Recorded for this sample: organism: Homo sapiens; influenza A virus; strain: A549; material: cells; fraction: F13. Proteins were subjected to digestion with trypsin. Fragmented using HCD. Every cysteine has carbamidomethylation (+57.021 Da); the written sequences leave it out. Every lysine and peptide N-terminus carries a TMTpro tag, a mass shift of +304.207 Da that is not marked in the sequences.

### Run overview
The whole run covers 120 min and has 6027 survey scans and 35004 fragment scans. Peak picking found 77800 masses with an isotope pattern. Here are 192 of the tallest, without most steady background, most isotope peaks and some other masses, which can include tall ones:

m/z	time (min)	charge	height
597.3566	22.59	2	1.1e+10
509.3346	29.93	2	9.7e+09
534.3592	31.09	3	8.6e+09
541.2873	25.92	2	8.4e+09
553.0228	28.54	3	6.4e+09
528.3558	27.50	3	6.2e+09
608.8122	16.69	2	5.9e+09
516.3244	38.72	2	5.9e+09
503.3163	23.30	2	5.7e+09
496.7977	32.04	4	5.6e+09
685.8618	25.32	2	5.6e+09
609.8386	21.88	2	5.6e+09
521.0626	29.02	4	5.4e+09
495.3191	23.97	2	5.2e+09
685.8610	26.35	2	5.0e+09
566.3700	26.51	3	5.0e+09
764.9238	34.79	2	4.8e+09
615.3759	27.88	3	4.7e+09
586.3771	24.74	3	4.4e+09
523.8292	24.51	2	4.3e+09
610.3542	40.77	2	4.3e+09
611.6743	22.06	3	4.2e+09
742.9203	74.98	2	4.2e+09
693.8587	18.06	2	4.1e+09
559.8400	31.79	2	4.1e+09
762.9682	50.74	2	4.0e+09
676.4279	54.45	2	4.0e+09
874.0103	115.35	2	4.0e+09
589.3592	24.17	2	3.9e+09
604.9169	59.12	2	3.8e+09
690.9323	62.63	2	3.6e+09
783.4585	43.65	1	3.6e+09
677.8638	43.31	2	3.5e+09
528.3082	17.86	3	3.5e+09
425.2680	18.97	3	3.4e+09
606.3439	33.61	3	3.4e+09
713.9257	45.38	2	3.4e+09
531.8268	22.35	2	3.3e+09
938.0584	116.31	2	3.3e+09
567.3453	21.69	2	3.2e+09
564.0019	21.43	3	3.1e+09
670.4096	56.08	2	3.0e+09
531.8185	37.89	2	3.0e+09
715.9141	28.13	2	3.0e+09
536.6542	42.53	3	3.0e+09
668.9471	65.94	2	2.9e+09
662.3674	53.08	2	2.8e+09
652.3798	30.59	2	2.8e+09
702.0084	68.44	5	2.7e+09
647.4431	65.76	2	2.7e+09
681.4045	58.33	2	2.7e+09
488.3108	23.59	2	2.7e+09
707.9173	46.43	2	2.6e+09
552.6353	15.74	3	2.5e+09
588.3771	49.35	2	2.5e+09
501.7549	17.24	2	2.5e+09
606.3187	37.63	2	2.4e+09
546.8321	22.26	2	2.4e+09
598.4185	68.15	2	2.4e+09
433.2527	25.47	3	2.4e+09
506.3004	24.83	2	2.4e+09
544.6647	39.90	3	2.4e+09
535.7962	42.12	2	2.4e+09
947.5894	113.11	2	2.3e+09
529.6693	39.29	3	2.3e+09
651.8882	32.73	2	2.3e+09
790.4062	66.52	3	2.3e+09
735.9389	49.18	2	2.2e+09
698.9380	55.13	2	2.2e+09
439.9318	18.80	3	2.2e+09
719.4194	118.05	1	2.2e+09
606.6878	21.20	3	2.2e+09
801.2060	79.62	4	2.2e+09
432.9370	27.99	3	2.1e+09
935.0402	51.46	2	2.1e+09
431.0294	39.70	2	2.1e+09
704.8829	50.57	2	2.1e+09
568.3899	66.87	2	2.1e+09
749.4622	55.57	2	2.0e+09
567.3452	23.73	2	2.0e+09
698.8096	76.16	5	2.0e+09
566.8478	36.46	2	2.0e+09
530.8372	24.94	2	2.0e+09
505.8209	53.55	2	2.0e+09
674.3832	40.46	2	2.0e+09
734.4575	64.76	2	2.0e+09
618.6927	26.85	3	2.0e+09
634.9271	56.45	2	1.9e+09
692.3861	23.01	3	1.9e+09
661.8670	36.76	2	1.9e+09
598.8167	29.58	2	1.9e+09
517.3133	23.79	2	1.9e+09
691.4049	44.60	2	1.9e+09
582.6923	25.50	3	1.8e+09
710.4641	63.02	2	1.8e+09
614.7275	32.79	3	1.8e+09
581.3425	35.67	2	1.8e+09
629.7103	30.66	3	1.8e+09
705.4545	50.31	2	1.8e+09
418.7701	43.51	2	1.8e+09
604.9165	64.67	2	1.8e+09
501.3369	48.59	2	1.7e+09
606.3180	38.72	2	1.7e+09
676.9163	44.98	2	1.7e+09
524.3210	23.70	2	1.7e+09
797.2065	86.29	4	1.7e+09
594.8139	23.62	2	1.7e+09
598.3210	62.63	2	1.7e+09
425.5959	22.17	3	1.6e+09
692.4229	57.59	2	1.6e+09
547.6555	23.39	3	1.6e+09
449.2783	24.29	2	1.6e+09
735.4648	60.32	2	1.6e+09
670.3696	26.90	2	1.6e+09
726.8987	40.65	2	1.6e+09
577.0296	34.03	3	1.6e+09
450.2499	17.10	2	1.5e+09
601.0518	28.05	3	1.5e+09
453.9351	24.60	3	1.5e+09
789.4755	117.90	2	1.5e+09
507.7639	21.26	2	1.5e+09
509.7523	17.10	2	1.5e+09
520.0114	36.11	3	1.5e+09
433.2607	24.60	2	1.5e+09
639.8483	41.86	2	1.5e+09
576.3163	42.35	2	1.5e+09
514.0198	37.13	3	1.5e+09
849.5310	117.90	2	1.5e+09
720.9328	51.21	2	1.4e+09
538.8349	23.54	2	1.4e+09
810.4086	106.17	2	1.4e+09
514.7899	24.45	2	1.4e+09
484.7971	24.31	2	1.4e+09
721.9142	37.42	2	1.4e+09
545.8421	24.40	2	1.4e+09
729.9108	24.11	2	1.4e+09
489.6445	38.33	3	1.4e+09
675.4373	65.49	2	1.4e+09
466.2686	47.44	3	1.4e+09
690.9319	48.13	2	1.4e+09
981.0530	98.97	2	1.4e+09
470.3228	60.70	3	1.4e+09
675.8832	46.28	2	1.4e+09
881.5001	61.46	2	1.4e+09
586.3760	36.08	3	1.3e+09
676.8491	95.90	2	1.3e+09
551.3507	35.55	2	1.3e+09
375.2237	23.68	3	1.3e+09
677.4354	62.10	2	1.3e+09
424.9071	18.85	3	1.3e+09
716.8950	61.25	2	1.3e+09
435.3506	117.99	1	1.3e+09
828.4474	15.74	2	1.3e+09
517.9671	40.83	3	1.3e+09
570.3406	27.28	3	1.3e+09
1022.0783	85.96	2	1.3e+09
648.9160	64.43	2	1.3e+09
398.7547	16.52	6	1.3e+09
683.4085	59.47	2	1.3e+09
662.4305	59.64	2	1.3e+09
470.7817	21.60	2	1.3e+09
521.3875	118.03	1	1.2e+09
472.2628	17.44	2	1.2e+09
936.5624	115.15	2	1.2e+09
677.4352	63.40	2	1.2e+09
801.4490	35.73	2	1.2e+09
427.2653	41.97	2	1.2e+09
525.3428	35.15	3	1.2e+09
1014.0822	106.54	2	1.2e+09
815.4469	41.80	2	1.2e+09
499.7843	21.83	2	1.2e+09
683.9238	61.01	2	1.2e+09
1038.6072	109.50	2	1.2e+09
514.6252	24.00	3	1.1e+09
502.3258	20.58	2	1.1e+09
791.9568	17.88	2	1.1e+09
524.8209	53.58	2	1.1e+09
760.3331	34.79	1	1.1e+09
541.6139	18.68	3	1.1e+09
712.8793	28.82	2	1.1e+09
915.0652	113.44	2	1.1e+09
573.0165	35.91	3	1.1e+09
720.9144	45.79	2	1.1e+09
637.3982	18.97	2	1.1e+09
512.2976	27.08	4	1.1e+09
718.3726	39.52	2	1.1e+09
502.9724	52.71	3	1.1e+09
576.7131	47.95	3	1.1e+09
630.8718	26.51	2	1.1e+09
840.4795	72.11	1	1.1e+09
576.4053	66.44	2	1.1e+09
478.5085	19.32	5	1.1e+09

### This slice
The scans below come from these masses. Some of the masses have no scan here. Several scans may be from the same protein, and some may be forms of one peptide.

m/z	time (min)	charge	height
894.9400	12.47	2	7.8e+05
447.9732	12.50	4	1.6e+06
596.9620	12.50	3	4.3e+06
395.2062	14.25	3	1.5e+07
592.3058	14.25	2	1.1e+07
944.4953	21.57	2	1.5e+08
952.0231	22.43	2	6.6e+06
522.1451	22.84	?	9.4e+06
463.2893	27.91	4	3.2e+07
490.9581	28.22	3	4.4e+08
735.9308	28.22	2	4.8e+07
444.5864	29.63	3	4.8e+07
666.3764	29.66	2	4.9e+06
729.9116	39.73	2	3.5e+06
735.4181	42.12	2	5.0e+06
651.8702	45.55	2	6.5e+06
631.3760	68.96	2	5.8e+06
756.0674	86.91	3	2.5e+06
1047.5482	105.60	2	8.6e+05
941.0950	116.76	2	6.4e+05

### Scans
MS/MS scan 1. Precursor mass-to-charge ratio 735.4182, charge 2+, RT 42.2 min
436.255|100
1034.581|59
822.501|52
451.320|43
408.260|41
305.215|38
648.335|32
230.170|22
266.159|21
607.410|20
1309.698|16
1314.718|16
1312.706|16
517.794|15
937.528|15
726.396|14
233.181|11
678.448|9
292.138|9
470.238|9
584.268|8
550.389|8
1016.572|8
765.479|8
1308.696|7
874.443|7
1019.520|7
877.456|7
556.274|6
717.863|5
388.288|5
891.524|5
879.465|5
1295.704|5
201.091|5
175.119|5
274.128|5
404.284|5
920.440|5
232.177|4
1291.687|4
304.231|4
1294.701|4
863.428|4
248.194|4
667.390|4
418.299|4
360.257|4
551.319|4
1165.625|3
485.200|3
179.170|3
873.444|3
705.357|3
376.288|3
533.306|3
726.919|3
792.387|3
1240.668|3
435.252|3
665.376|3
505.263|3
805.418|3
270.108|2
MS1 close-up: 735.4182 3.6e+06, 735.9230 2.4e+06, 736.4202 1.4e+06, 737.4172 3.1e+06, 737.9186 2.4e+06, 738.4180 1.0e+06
Fragment ions: y1 = 451.320 | y2 = 550.389 | y3 = 607.410 | y4 = 678.448 | y5 = 765.479 | y6 = 822.501 | y7 = 937.528 | y8 = 1034.581 | y8^2+ = 517.794 | b1 = 436.255 | b2 = 533.306 | b3 = 648.335 | b4 = 705.357 | b5 = 792.387 | b6 = 863.428 | b7 = 920.440 | b8 = 1019.520 | y8-18 = 1016.572 | a1 = 408.260 | int PN[+0.9840]G = 270.108 | int PN[+0.9840]GSAG = 485.200 | cleaved tag = 305.215
Sequence: MPN[+0.9840]GSAGVK
Confidence in the match: 0.99
Protein: Heat shock 70 kDa protein 4L (HSPA4L, O95757)

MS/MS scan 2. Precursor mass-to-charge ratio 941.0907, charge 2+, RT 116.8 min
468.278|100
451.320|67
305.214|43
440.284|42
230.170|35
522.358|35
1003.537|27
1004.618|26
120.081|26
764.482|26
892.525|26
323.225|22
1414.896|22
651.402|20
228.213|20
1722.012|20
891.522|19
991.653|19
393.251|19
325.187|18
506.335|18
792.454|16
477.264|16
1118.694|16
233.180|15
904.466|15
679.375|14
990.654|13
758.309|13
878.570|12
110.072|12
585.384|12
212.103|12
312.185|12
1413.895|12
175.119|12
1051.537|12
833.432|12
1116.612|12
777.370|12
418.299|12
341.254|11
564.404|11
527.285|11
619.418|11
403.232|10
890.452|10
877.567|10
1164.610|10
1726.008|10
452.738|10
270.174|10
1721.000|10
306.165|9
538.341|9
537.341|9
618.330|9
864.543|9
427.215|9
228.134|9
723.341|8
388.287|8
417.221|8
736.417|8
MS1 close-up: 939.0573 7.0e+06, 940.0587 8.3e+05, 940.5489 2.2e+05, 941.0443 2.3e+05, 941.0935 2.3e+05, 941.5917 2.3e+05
Fragment ions: y1 = 451.320 | y2 = 522.358 | y3 = 651.402 | y4 = 764.482 | y5 = 877.567 | y6 = 990.654 | y10 = 1413.895 | b1 = 468.278 | b3 = 679.375 | b4 = 792.454 | b5 = 891.522 | b6 = 1004.618 | a1 = 440.284 | a2 = 537.341 | int PNL = 325.187 | cleaved tag = 305.214
Sequence: YPNLVLILEAK
Confidence in the match: 0.99
Protein: Transmembrane protein 184C (TMEM184C, Q9NVA4)

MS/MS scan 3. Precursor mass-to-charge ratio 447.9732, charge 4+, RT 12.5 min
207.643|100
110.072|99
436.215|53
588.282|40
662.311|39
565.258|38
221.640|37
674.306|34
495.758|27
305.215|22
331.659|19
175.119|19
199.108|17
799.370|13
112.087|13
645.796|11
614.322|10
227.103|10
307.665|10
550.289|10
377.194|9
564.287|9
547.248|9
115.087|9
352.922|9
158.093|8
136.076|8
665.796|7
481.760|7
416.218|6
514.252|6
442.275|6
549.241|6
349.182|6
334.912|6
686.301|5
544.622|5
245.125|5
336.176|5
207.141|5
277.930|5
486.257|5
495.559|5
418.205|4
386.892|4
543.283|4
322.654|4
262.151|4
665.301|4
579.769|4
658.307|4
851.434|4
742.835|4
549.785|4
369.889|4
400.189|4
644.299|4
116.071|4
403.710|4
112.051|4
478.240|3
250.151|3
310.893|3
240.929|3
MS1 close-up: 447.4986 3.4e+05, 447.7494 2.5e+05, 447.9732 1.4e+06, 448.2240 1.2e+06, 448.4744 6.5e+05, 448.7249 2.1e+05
Fragment ions: y1 = 175.119 | y2 = 262.151 | y3 = 349.182 | y4 = 436.215 | y5 = 565.258 | y6 = 662.311 | y6^2+ = 331.659 | y7 = 799.370 | y7^2+ = 400.189 | y8^2+ = 478.240 | y10^2+ = 588.282 | y11^2+ = 645.796 | y12^2+ = 674.306 | b1 = 442.275 | b1^2+ = 221.640 | b2^2+ = 250.151 | b3 = 614.322 | b3^2+ = 307.665 | b4^2+ = 336.176 | b6^2+ = 495.758 | b7^2+ = 564.287 | y1-17 = 158.093 | y2-17 = 245.125 | y4-18 = 418.205 | y5-18 = 547.248 | y6-18 = 644.299 | y6-18^2+ = 322.654 | y10-17^2+ = 579.769 | y12-18^2+ = 665.301 | y12-17^2+ = 665.796 | int PE-28 = 199.108 | int PE = 227.103 | int GYR = 377.194 | int GYRH = 514.252 | H immonium = 110.072 | R-17 immonium = 112.087 | Y immonium = 136.076 | cleaved tag = 305.215
Sequence: HGDGYRHPESSSR
Confidence in the match: 0.99
Protein: ATP-dependent RNA helicase DDX42 (DDX42, Q86XP3)

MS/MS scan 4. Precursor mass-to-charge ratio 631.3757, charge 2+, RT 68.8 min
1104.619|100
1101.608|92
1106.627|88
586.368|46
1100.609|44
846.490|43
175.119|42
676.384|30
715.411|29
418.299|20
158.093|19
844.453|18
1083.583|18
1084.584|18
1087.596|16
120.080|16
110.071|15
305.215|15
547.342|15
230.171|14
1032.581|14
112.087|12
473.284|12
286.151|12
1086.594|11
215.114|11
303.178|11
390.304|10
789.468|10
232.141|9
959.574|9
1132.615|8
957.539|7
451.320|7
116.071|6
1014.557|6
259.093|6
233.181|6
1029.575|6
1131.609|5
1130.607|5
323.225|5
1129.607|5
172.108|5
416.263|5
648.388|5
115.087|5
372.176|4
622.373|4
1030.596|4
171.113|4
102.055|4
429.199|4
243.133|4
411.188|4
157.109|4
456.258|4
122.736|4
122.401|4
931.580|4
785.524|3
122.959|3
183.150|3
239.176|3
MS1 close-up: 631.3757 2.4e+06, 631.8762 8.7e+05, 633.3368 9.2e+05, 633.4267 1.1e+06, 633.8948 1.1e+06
Fragment ions: y1 = 175.119 | y2 = 232.141 | y3 = 303.178 | y4 = 416.263 | y5 = 473.284 | y6 = 586.368 | y7 = 715.411 | y8 = 844.453 | b1 = 418.299 | b2 = 547.342 | b3 = 676.384 | b4 = 789.468 | b5 = 846.490 | b6 = 959.574 | y1-18 = 157.109 | y1-17 = 158.093 | y2-17 = 215.114 | y3-17 = 286.151 | y5-17 = 456.258 | a1 = 390.304 | a3 = 648.388 | a6 = 931.580 | precursor-18^2+ = 622.373 | int EEL = 372.176 | int EELG = 429.199 | E immonium = 102.055 | R-17 immonium = 112.087 | cleaved tag = 305.215
Sequence: LEELGLAGR
Confidence in the match: 0.99
Protein: Protein deacetylase HDAC6 (HDAC6, Q9UBN7)

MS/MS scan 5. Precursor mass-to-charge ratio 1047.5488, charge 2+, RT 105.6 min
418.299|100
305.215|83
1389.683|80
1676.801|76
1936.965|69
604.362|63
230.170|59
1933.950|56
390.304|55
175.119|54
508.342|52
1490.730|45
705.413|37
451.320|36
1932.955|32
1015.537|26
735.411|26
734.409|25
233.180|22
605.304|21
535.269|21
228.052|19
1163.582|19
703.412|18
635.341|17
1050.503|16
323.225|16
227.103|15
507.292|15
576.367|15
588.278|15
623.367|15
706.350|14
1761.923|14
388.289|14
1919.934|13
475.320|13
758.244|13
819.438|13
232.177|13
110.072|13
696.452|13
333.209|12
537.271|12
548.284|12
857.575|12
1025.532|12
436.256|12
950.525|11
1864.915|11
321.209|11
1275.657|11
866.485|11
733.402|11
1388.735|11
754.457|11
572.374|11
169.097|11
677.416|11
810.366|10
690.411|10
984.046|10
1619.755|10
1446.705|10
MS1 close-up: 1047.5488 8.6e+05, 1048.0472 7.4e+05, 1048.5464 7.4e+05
Fragment ions: y1 = 175.119 | y4 = 548.284 | y5 = 605.304 | y6 = 706.350 | y7 = 819.438 | y9 = 1050.503 | y10 = 1163.582 | y12 = 1389.683 | y13 = 1490.730 | y15 = 1676.801 | b1 = 418.299 | b2 = 475.320 | b3 = 604.362 | b4 = 705.413 | b9 = 1275.657 | b10 = 1388.735 | y5-17 = 588.278 | a1 = 390.304 | a3 = 576.367 | a4 = 677.416 | int PE = 227.103 | cleaved tag = 305.215
Sequence: IGETPELCALTGPFER
Confidence in the match: 0.99
Protein: tRNA wybutosine-synthesizing protein 4 (LCMT2, O60294)

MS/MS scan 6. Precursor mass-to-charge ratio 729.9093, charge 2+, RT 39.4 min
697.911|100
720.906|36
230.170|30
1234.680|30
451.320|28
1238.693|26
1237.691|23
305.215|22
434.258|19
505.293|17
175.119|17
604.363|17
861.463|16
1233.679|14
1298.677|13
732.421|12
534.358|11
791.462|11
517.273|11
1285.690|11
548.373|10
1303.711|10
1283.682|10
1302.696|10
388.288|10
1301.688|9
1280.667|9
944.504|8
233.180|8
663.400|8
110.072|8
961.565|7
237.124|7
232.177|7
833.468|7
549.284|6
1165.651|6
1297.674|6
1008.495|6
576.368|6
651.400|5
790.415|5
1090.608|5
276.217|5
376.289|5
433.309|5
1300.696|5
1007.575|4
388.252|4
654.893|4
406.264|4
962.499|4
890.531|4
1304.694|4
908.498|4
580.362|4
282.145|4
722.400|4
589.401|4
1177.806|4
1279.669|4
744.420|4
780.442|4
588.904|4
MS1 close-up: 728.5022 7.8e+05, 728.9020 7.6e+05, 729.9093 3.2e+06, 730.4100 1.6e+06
Fragment ions: y1 = 451.320 | b1 = 434.258 | b2 = 505.293 | b3 = 604.363 | b4 = 732.421 | b5 = 861.463 | b6 = 1008.495 | y1-18 = 433.309 | y2-64 = 534.358 | y3-64 = 663.400 | y4-64 = 791.462 | y5-64 = 890.531 | y6-64 = 961.565 | b6-64 = 944.504 | a1 = 406.264 | a3 = 576.368 | a5 = 833.468 | precursor-64^2+ = 697.911 | precursor-18^2+ = 720.906 | cleaved tag = 305.215
Sequence: EAVQEM[+15.9949]K
Confidence in the match: 0.99
Protein: Syntaxin-10 (STX10, O60499)

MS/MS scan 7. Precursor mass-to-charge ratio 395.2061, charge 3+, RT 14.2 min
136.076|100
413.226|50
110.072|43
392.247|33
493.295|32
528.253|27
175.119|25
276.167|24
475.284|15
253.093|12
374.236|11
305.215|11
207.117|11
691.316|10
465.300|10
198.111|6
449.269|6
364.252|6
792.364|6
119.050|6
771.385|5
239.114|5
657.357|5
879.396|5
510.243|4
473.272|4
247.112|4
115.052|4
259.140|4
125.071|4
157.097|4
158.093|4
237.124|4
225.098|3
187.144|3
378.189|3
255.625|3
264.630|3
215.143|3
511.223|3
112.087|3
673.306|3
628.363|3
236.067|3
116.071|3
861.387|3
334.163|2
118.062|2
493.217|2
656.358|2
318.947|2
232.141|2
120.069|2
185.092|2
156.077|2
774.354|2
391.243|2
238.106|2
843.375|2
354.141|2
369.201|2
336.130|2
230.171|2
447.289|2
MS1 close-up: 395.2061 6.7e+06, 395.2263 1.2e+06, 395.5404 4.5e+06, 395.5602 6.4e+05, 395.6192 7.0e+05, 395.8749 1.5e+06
Fragment ions: y1 = 175.119 | y2 = 276.167 | y3 = 413.226 | y3^2+ = 207.117 | y4 = 528.253 | y4^2+ = 264.630 | y5 = 691.316 | y6 = 792.364 | b1 = 392.247 | b2 = 493.295 | b3 = 656.358 | b4 = 771.385 | y1-17 = 158.093 | y2-17 = 259.140 | y3-18^2+ = 198.111 | y4-18 = 510.243 | y4-17 = 511.223 | y4-18^2+ = 255.625 | y5-18 = 673.306 | y6-18 = 774.354 | b2-18 = 475.284 | a1 = 364.252 | a2 = 465.300 | a3 = 628.363 | int DH-28 = 225.098 | int HT = 239.114 | int DH = 253.093 | int DHT-18 = 336.130 | int DHT = 354.141 | H immonium = 110.072 | R-17 immonium = 112.087 | Y immonium = 136.076 | cleaved tag = 305.215
Sequence: STYDHTR
Confidence in the match: 0.99
Protein: WD repeat-containing protein 11 (WDR11, Q9BZH6)

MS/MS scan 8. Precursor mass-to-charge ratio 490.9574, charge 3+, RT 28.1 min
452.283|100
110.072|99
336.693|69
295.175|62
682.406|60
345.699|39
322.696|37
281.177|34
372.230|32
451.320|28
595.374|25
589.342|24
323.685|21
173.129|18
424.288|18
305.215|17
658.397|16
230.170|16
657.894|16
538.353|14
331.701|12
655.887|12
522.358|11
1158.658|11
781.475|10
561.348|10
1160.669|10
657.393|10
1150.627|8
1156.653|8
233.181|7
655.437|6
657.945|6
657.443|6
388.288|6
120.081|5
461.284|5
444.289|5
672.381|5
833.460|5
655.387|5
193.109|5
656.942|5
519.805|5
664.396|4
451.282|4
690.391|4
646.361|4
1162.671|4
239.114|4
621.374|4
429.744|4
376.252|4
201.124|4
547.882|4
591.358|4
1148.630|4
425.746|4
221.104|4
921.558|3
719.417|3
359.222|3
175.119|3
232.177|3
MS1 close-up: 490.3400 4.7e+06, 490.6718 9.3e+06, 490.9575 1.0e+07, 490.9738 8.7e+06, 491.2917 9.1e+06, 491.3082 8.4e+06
Fragment ions: y1 = 451.320 | y2 = 538.353 | y3 = 595.374 | y4 = 682.406 | y5 = 781.475 | b1 = 452.283 | b2 = 589.342 | b2^2+ = 295.175 | b3 = 690.391 | b3^2+ = 345.699 | y4-18 = 664.396 | b3-18 = 672.381 | b3-18^2+ = 336.693 | b5-18^2+ = 429.744 | a1 = 424.288 | a2 = 561.348 | int TV-28 = 173.129 | int TV = 201.124 | int HT-18 = 221.104 | int HT = 239.114 | H immonium = 110.072 | F immonium = 120.081 | cleaved tag = 305.215
Sequence: FHTVSGSK
Confidence in the match: 0.99
Protein: Heterogeneous nuclear ribonucleoprotein A/B (HNRNPAB, Q99729)

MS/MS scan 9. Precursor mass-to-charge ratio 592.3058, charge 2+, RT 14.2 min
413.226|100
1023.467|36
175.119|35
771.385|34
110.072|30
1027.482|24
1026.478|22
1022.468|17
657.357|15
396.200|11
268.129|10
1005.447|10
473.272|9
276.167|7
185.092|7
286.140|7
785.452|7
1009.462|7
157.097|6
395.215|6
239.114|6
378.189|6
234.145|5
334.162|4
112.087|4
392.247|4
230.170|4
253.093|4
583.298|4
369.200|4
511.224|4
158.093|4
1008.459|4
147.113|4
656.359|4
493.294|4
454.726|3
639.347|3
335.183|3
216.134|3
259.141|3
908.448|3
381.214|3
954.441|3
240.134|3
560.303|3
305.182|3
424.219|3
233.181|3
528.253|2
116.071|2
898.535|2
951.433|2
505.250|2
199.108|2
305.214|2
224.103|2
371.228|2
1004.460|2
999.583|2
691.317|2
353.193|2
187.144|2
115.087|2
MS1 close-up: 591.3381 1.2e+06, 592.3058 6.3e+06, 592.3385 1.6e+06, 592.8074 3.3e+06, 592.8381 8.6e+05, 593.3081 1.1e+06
Same neutral mass as scan 7, at another charge and at about the same time. The peaks in common include that scan's b2, b3, b4, y1, y2, y3, y4 and y5.
Fragment ions: y1 = 175.119 | y2 = 276.167 | y3 = 413.226 | y4 = 528.253 | y5 = 691.317 | b1 = 392.247 | b2 = 493.294 | b3 = 656.359 | b4 = 771.385 | b5 = 908.448 | b5^2+ = 454.726 | b6^2+ = 505.250 | y1-17 = 158.093 | y2-17 = 259.141 | y3-18 = 395.215 | y3-17 = 396.200 | y4-17 = 511.224 | precursor-18^2+ = 583.298 | int HT = 239.114 | int DH = 253.093 | H immonium = 110.072 | R-17 immonium = 112.087 | cleaved tag = 305.214
Sequence: STYDHTR
Confidence in the match: 0.99
Protein: WD repeat-containing protein 11 (WDR11, Q9BZH6)

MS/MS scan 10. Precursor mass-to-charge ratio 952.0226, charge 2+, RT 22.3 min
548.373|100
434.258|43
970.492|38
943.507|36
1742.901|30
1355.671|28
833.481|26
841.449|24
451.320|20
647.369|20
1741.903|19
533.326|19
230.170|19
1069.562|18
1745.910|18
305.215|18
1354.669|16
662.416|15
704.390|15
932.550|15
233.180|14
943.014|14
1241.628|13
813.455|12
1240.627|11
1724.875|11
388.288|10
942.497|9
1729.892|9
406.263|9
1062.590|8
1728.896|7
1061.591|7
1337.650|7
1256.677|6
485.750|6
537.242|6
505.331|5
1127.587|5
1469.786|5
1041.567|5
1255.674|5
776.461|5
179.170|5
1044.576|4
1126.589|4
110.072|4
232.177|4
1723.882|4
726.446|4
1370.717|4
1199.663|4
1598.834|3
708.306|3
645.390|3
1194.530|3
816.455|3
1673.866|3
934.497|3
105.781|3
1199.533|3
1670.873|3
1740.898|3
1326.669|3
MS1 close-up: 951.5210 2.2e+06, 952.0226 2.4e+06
Fragment ions: y1 = 451.320 | y2 = 548.373 | y3 = 662.416 | y4 = 776.461 | y5 = 833.481 | y6 = 932.550 | y7 = 1061.591 | y9 = 1255.674 | b1 = 434.258 | b2 = 533.326 | b3 = 647.369 | b4 = 704.390 | b5 = 841.449 | b6 = 970.492 | b6^2+ = 485.750 | b7 = 1069.562 | b8 = 1126.589 | b9 = 1240.627 | b10 = 1354.669 | y3-17 = 645.390 | y5-17 = 816.455 | b10-17 = 1337.650 | a1 = 406.263 | a2 = 505.331 | a5 = 813.455 | a6 = 942.497 | a7 = 1041.567 | a10 = 1326.669 | precursor-17^2+ = 943.014 | H immonium = 110.072 | cleaved tag = 305.215 | a6 isotope = 943.507 | y7 isotope = 1062.590 | b8 isotope = 1127.587 | b9 isotope = 1241.628 | y9 isotope = 1256.677 | b10 isotope = 1355.671
Sequence: EVNGHEVGNNPK selected as M+1
Confidence in the match: 0.99
Protein: Protein PALS2 (PALS2, Q9NZW5)

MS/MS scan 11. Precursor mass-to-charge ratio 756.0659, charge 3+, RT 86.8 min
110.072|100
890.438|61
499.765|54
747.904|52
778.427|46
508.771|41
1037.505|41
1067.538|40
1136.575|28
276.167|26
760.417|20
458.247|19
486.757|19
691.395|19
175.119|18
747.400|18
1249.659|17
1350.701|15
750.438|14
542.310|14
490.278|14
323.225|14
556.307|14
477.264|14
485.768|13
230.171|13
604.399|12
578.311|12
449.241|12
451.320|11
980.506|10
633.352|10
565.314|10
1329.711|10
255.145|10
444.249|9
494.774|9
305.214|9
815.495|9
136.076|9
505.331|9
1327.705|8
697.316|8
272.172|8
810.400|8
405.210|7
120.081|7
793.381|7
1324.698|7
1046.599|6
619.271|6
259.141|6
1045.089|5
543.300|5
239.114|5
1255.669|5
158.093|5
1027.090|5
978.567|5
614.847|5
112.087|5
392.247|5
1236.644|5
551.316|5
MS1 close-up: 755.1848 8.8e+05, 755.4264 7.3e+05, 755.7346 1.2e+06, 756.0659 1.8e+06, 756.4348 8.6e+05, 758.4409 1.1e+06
Fragment ions: y1 = 175.119 | y2 = 272.172 | y4 = 490.278 | y7 = 793.381 | y8 = 890.438 | y9 = 1037.505 | y10 = 1136.575 | y11 = 1249.659 | y12 = 1350.701 | b2 = 477.264 | b3 = 578.311 | b4 = 691.395 | b5 = 778.427 | b6^2+ = 458.247 | b7^2+ = 508.771 | b8^2+ = 565.314 | b9^2+ = 614.847 | y1-17 = 158.093 | y2-17 = 255.145 | b5-18 = 760.417 | b6-18^2+ = 449.241 | b7-18^2+ = 499.765 | b8-18^2+ = 556.307 | a5 = 750.438 | int HT = 239.114 | int PSSEAF = 619.271 | H immonium = 110.072 | R-17 immonium = 112.087 | F immonium = 120.081 | cleaved tag = 305.214
Sequence: GDTLSHTLVFPSSEAFPR selected as M+1
Confidence in the match: 0.99
Protein: tRNA wybutosine-synthesizing protein 4 (LCMT2, O60294)

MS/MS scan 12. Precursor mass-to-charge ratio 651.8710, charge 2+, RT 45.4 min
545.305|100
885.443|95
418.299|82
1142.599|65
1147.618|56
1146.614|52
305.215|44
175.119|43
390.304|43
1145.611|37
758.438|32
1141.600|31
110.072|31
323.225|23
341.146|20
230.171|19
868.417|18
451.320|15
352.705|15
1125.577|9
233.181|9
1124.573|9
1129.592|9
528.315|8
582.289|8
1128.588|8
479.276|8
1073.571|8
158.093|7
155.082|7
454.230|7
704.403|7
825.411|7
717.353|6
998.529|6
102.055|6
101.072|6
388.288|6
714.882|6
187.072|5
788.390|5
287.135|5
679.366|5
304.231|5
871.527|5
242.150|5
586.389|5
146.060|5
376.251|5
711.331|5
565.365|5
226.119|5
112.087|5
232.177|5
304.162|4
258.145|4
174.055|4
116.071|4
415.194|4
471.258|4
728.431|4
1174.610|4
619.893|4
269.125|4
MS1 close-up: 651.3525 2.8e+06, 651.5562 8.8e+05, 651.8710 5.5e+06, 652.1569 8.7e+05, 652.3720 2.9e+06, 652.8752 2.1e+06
Fragment ions: y1 = 175.119 | y2 = 304.162 | y4 = 545.305 | y6 = 717.353 | y7 = 788.390 | y8 = 885.443 | b1 = 418.299 | b3 = 586.389 | b5 = 758.438 | b6 = 871.527 | y1-17 = 158.093 | y2-17 = 287.135 | y3-17 = 415.194 | y8-17 = 868.417 | a1 = 390.304 | int PAG = 226.119 | int LQ = 242.150 | int PAGD = 341.146 | int PAGDL = 454.230 | int PAGDLQ = 582.289 | Q immonium = 101.072 | E immonium = 102.055 | R-17 immonium = 112.087 | cleaved tag = 305.215
Sequence: LPAGDLQER
Confidence in the match: 0.99
Protein: Syntaxin-10 (STX10, O60499)

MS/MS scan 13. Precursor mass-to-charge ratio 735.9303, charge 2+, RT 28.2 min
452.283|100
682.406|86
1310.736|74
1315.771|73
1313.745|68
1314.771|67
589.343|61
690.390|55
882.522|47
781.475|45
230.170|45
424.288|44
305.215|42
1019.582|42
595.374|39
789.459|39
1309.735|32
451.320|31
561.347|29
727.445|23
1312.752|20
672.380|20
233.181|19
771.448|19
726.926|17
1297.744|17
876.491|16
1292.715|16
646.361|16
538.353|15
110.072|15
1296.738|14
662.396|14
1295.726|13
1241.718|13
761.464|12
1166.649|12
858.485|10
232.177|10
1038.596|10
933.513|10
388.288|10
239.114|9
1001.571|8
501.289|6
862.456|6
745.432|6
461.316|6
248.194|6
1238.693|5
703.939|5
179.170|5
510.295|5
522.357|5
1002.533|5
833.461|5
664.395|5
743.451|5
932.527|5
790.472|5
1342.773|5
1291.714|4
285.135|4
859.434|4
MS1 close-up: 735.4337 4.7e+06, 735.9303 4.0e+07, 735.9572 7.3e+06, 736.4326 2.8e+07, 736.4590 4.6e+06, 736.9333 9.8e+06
Same neutral mass as scan 8, in a different charge state and at about the same time. Recurring here: that scan's b1, b2, b3, y1, y2, y3, y4 and y5.
Fragment ions: y1 = 451.320 | y2 = 538.353 | y3 = 595.374 | y4 = 682.406 | y5 = 781.475 | y6 = 882.522 | y7 = 1019.582 | y7^2+ = 510.295 | b1 = 452.283 | b2 = 589.343 | b3 = 690.390 | b4 = 789.459 | b5 = 876.491 | b6 = 933.513 | y4-18 = 664.395 | y7-18 = 1001.571 | y7-18^2+ = 501.289 | b3-18 = 672.380 | b4-18 = 771.448 | b5-18 = 858.485 | b7-18 = 1002.533 | a1 = 424.288 | a2 = 561.347 | a3 = 662.396 | a4 = 761.464 | precursor-18^2+ = 726.926 | int HT = 239.114 | H immonium = 110.072 | cleaved tag = 305.215
Sequence: FHTVSGSK
Confidence in the match: 0.99
Protein: Heterogeneous nuclear ribonucleoprotein A/B (HNRNPAB, Q99729)

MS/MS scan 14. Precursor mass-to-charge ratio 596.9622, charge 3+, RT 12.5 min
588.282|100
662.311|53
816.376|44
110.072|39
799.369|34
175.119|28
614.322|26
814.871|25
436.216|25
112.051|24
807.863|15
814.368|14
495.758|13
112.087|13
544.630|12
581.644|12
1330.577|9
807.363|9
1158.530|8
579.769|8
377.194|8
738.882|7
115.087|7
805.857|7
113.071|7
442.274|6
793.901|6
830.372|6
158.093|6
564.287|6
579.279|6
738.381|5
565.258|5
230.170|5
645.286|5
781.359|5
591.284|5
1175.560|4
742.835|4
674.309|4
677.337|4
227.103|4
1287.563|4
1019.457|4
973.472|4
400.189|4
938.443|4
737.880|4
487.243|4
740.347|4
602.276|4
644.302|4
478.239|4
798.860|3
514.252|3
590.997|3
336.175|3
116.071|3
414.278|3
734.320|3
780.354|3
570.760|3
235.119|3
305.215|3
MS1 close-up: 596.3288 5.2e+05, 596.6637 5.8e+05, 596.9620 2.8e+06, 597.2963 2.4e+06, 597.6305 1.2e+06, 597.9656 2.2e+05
Same neutral mass as scan 3, in a different charge state and at about the same time. Recurring here: scan 3's y4, y5, y6, y7, y7^2+, y8^2+, y10^2+ and y12^2+.
Fragment ions: y1 = 175.119 | y4 = 436.216 | y5 = 565.258 | y6 = 662.311 | y7 = 799.369 | y7^2+ = 400.189 | y8^2+ = 478.239 | y10 = 1175.560 | y10^2+ = 588.282 | y12^2+ = 674.309 | b1 = 442.274 | b3 = 614.322 | b4^2+ = 336.175 | b6^2+ = 495.758 | b7^2+ = 564.287 | b9^2+ = 677.337 | y1-17 = 158.093 | y6-18 = 644.302 | y6-17 = 645.286 | y7-18 = 781.359 | y8-17 = 938.443 | y10-17 = 1158.530 | y10-18^2+ = 579.279 | y10-17^2+ = 579.769 | y12-17 = 1330.577 | b6-17^2+ = 487.243 | a1 = 414.278 | precursor-17^3+ = 591.284 | int PE = 227.103 | int HP = 235.119 | int GYR = 377.194 | int GYRH = 514.252 | H immonium = 110.072 | R-17 immonium = 112.087 | cleaved tag = 305.215
Sequence: HGDGYRHPESSSR
Confidence in the match: 0.99
Protein: ATP-dependent RNA helicase DDX42 (DDX42, Q86XP3)

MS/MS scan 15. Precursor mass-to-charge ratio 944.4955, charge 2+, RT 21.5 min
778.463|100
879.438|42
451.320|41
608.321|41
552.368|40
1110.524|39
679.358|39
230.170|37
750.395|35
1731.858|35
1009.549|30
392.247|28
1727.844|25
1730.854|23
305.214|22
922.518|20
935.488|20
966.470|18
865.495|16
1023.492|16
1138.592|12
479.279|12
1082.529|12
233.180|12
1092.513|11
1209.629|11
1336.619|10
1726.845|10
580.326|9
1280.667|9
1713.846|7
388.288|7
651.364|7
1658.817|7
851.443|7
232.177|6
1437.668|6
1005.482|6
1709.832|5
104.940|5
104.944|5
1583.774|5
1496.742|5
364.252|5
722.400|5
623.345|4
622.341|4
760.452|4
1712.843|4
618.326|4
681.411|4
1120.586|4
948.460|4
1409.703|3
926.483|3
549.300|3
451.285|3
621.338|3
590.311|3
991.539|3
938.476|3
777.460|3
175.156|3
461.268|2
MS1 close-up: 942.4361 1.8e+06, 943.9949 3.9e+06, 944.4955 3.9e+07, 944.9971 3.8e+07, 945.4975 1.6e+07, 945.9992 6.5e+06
Fragment ions: y1 = 451.320 | y2 = 552.368 | y3 = 681.411 | y4 = 778.463 | y5 = 865.495 | y6 = 922.518 | y7 = 1009.549 | y8 = 1138.592 | y9 = 1209.629 | y10 = 1280.667 | y11 = 1409.703 | y12 = 1496.742 | b1 = 392.247 | b2 = 479.279 | b3 = 608.321 | b4 = 679.358 | b5 = 750.395 | b6 = 879.438 | b7 = 966.470 | b8 = 1023.492 | b9 = 1110.524 | b11 = 1336.619 | b12 = 1437.668 | y4-18 = 760.452 | y7-18 = 991.539 | y8-18 = 1120.586 | b2-18 = 461.268 | b3-18 = 590.311 | b7-18 = 948.460 | b8-18 = 1005.482 | b9-18 = 1092.513 | a1 = 364.252 | a2 = 451.285 | a3 = 580.326 | a4 = 651.364 | a5 = 722.400 | a6 = 851.443 | a7 = 938.476 | a9 = 1082.529 | precursor-18^2+ = 935.488 | cleaved tag = 305.214
Sequence: SSEAAESGSPETK
Confidence in the match: 0.99
Protein: Small ribosomal subunit protein mS22 (MRPS22, P82650)

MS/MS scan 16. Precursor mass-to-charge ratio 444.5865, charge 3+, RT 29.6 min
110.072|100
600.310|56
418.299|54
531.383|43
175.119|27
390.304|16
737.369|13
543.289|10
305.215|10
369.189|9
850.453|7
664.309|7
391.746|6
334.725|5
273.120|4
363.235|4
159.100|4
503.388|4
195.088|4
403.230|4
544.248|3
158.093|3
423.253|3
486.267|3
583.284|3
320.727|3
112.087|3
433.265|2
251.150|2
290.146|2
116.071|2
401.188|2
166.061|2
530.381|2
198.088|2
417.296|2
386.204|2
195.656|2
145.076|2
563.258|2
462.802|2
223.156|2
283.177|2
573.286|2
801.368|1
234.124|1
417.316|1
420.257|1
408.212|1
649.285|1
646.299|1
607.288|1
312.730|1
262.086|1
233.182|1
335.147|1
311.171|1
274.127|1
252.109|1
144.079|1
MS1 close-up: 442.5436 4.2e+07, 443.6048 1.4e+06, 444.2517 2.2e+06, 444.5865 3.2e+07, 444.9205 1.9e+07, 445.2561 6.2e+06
Fragment ions: y1 = 175.119 | y2 = 290.146 | y3 = 403.230 | y5 = 607.288 | y6 = 664.309 | y7 = 801.368 | y7^2+ = 401.188 | b1 = 418.299 | b2 = 531.383 | b3^2+ = 334.725 | b4^2+ = 363.235 | b5^2+ = 391.746 | y1-17 = 158.093 | y2-17 = 273.120 | y3-17 = 386.204 | y4-64 = 486.267 | y5-64 = 543.289 | y6-64 = 600.310 | y6-18 = 646.299 | y7-64 = 737.369 | y7-64^2+ = 369.189 | y8-64 = 850.453 | a1 = 390.304 | a2 = 503.388 | precursor-64^3+ = 423.253 | int HG = 195.088 | int LH-28 = 223.156 | int LH = 251.150 | int HGG = 252.109 | int GGM[+15.9949] = 262.086 | H immonium = 110.072 | R-17 immonium = 112.087 | cleaved tag = 305.215
Sequence: ILHGGM[+15.9949]IDR
Confidence in the match: 0.99
Protein: Protein PALS2 (PALS2, Q9NZW5)

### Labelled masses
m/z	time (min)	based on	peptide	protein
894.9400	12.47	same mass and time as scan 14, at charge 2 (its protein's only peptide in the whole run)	HGDGYRHPESSSR	DDX42 (rests on one peptide)
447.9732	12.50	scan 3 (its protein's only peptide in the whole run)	HGDGYRHPESSSR	DDX42 (rests on one peptide)
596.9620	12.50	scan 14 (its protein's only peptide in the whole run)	HGDGYRHPESSSR	DDX42 (rests on one peptide)
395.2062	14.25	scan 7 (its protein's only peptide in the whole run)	STYDHTR	WDR11 (rests on one peptide)
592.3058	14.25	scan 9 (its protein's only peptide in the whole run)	STYDHTR	WDR11 (rests on one peptide)
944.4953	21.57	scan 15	SSEAAESGSPETK	MRPS22
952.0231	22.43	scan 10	EVNGHEVGNNPK selected as M+1	PALS2
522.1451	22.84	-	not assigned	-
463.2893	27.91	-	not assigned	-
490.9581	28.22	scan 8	FHTVSGSK	HNRNPAB
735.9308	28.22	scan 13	FHTVSGSK	HNRNPAB
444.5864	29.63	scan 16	ILHGGM[+15.9949]IDR	PALS2
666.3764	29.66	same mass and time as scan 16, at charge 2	ILHGGM[+15.9949]IDR	PALS2
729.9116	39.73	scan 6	EAVQEM[+15.9949]K	STX10
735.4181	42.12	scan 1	MPN[+0.9840]GSAGVK	HSPA4L
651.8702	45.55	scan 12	LPAGDLQER	STX10
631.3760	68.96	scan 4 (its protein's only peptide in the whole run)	LEELGLAGR	HDAC6 (rests on one peptide)
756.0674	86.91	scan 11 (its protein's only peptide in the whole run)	GDTLSHTLVFPSSEAFPR selected as M+1	LCMT2 (rests on one peptide)
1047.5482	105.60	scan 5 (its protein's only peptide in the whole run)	IGETPELCALTGPFER	LCMT2 (rests on one peptide)
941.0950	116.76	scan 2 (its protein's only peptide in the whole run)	YPNLVLILEAK	TMEM184C (rests on one peptide)

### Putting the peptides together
- Scans 5 and 11: 2 peptides of tRNA wybutosine-synthesizing protein 4 (LCMT2, O60294). These scans cover residues 126-141 and 314-331 of its 686 residues.
- Scans 6 and 12: 2 peptides of Syntaxin-10 (STX10, O60499). These scans cover residues 80-88 and 97-103 of its 249 residues.
- Scans 10 and 16: 2 peptides of Protein PALS2 (PALS2, Q9NZW5). These scans cover residues 157-165 and 177-188 of its 540 residues.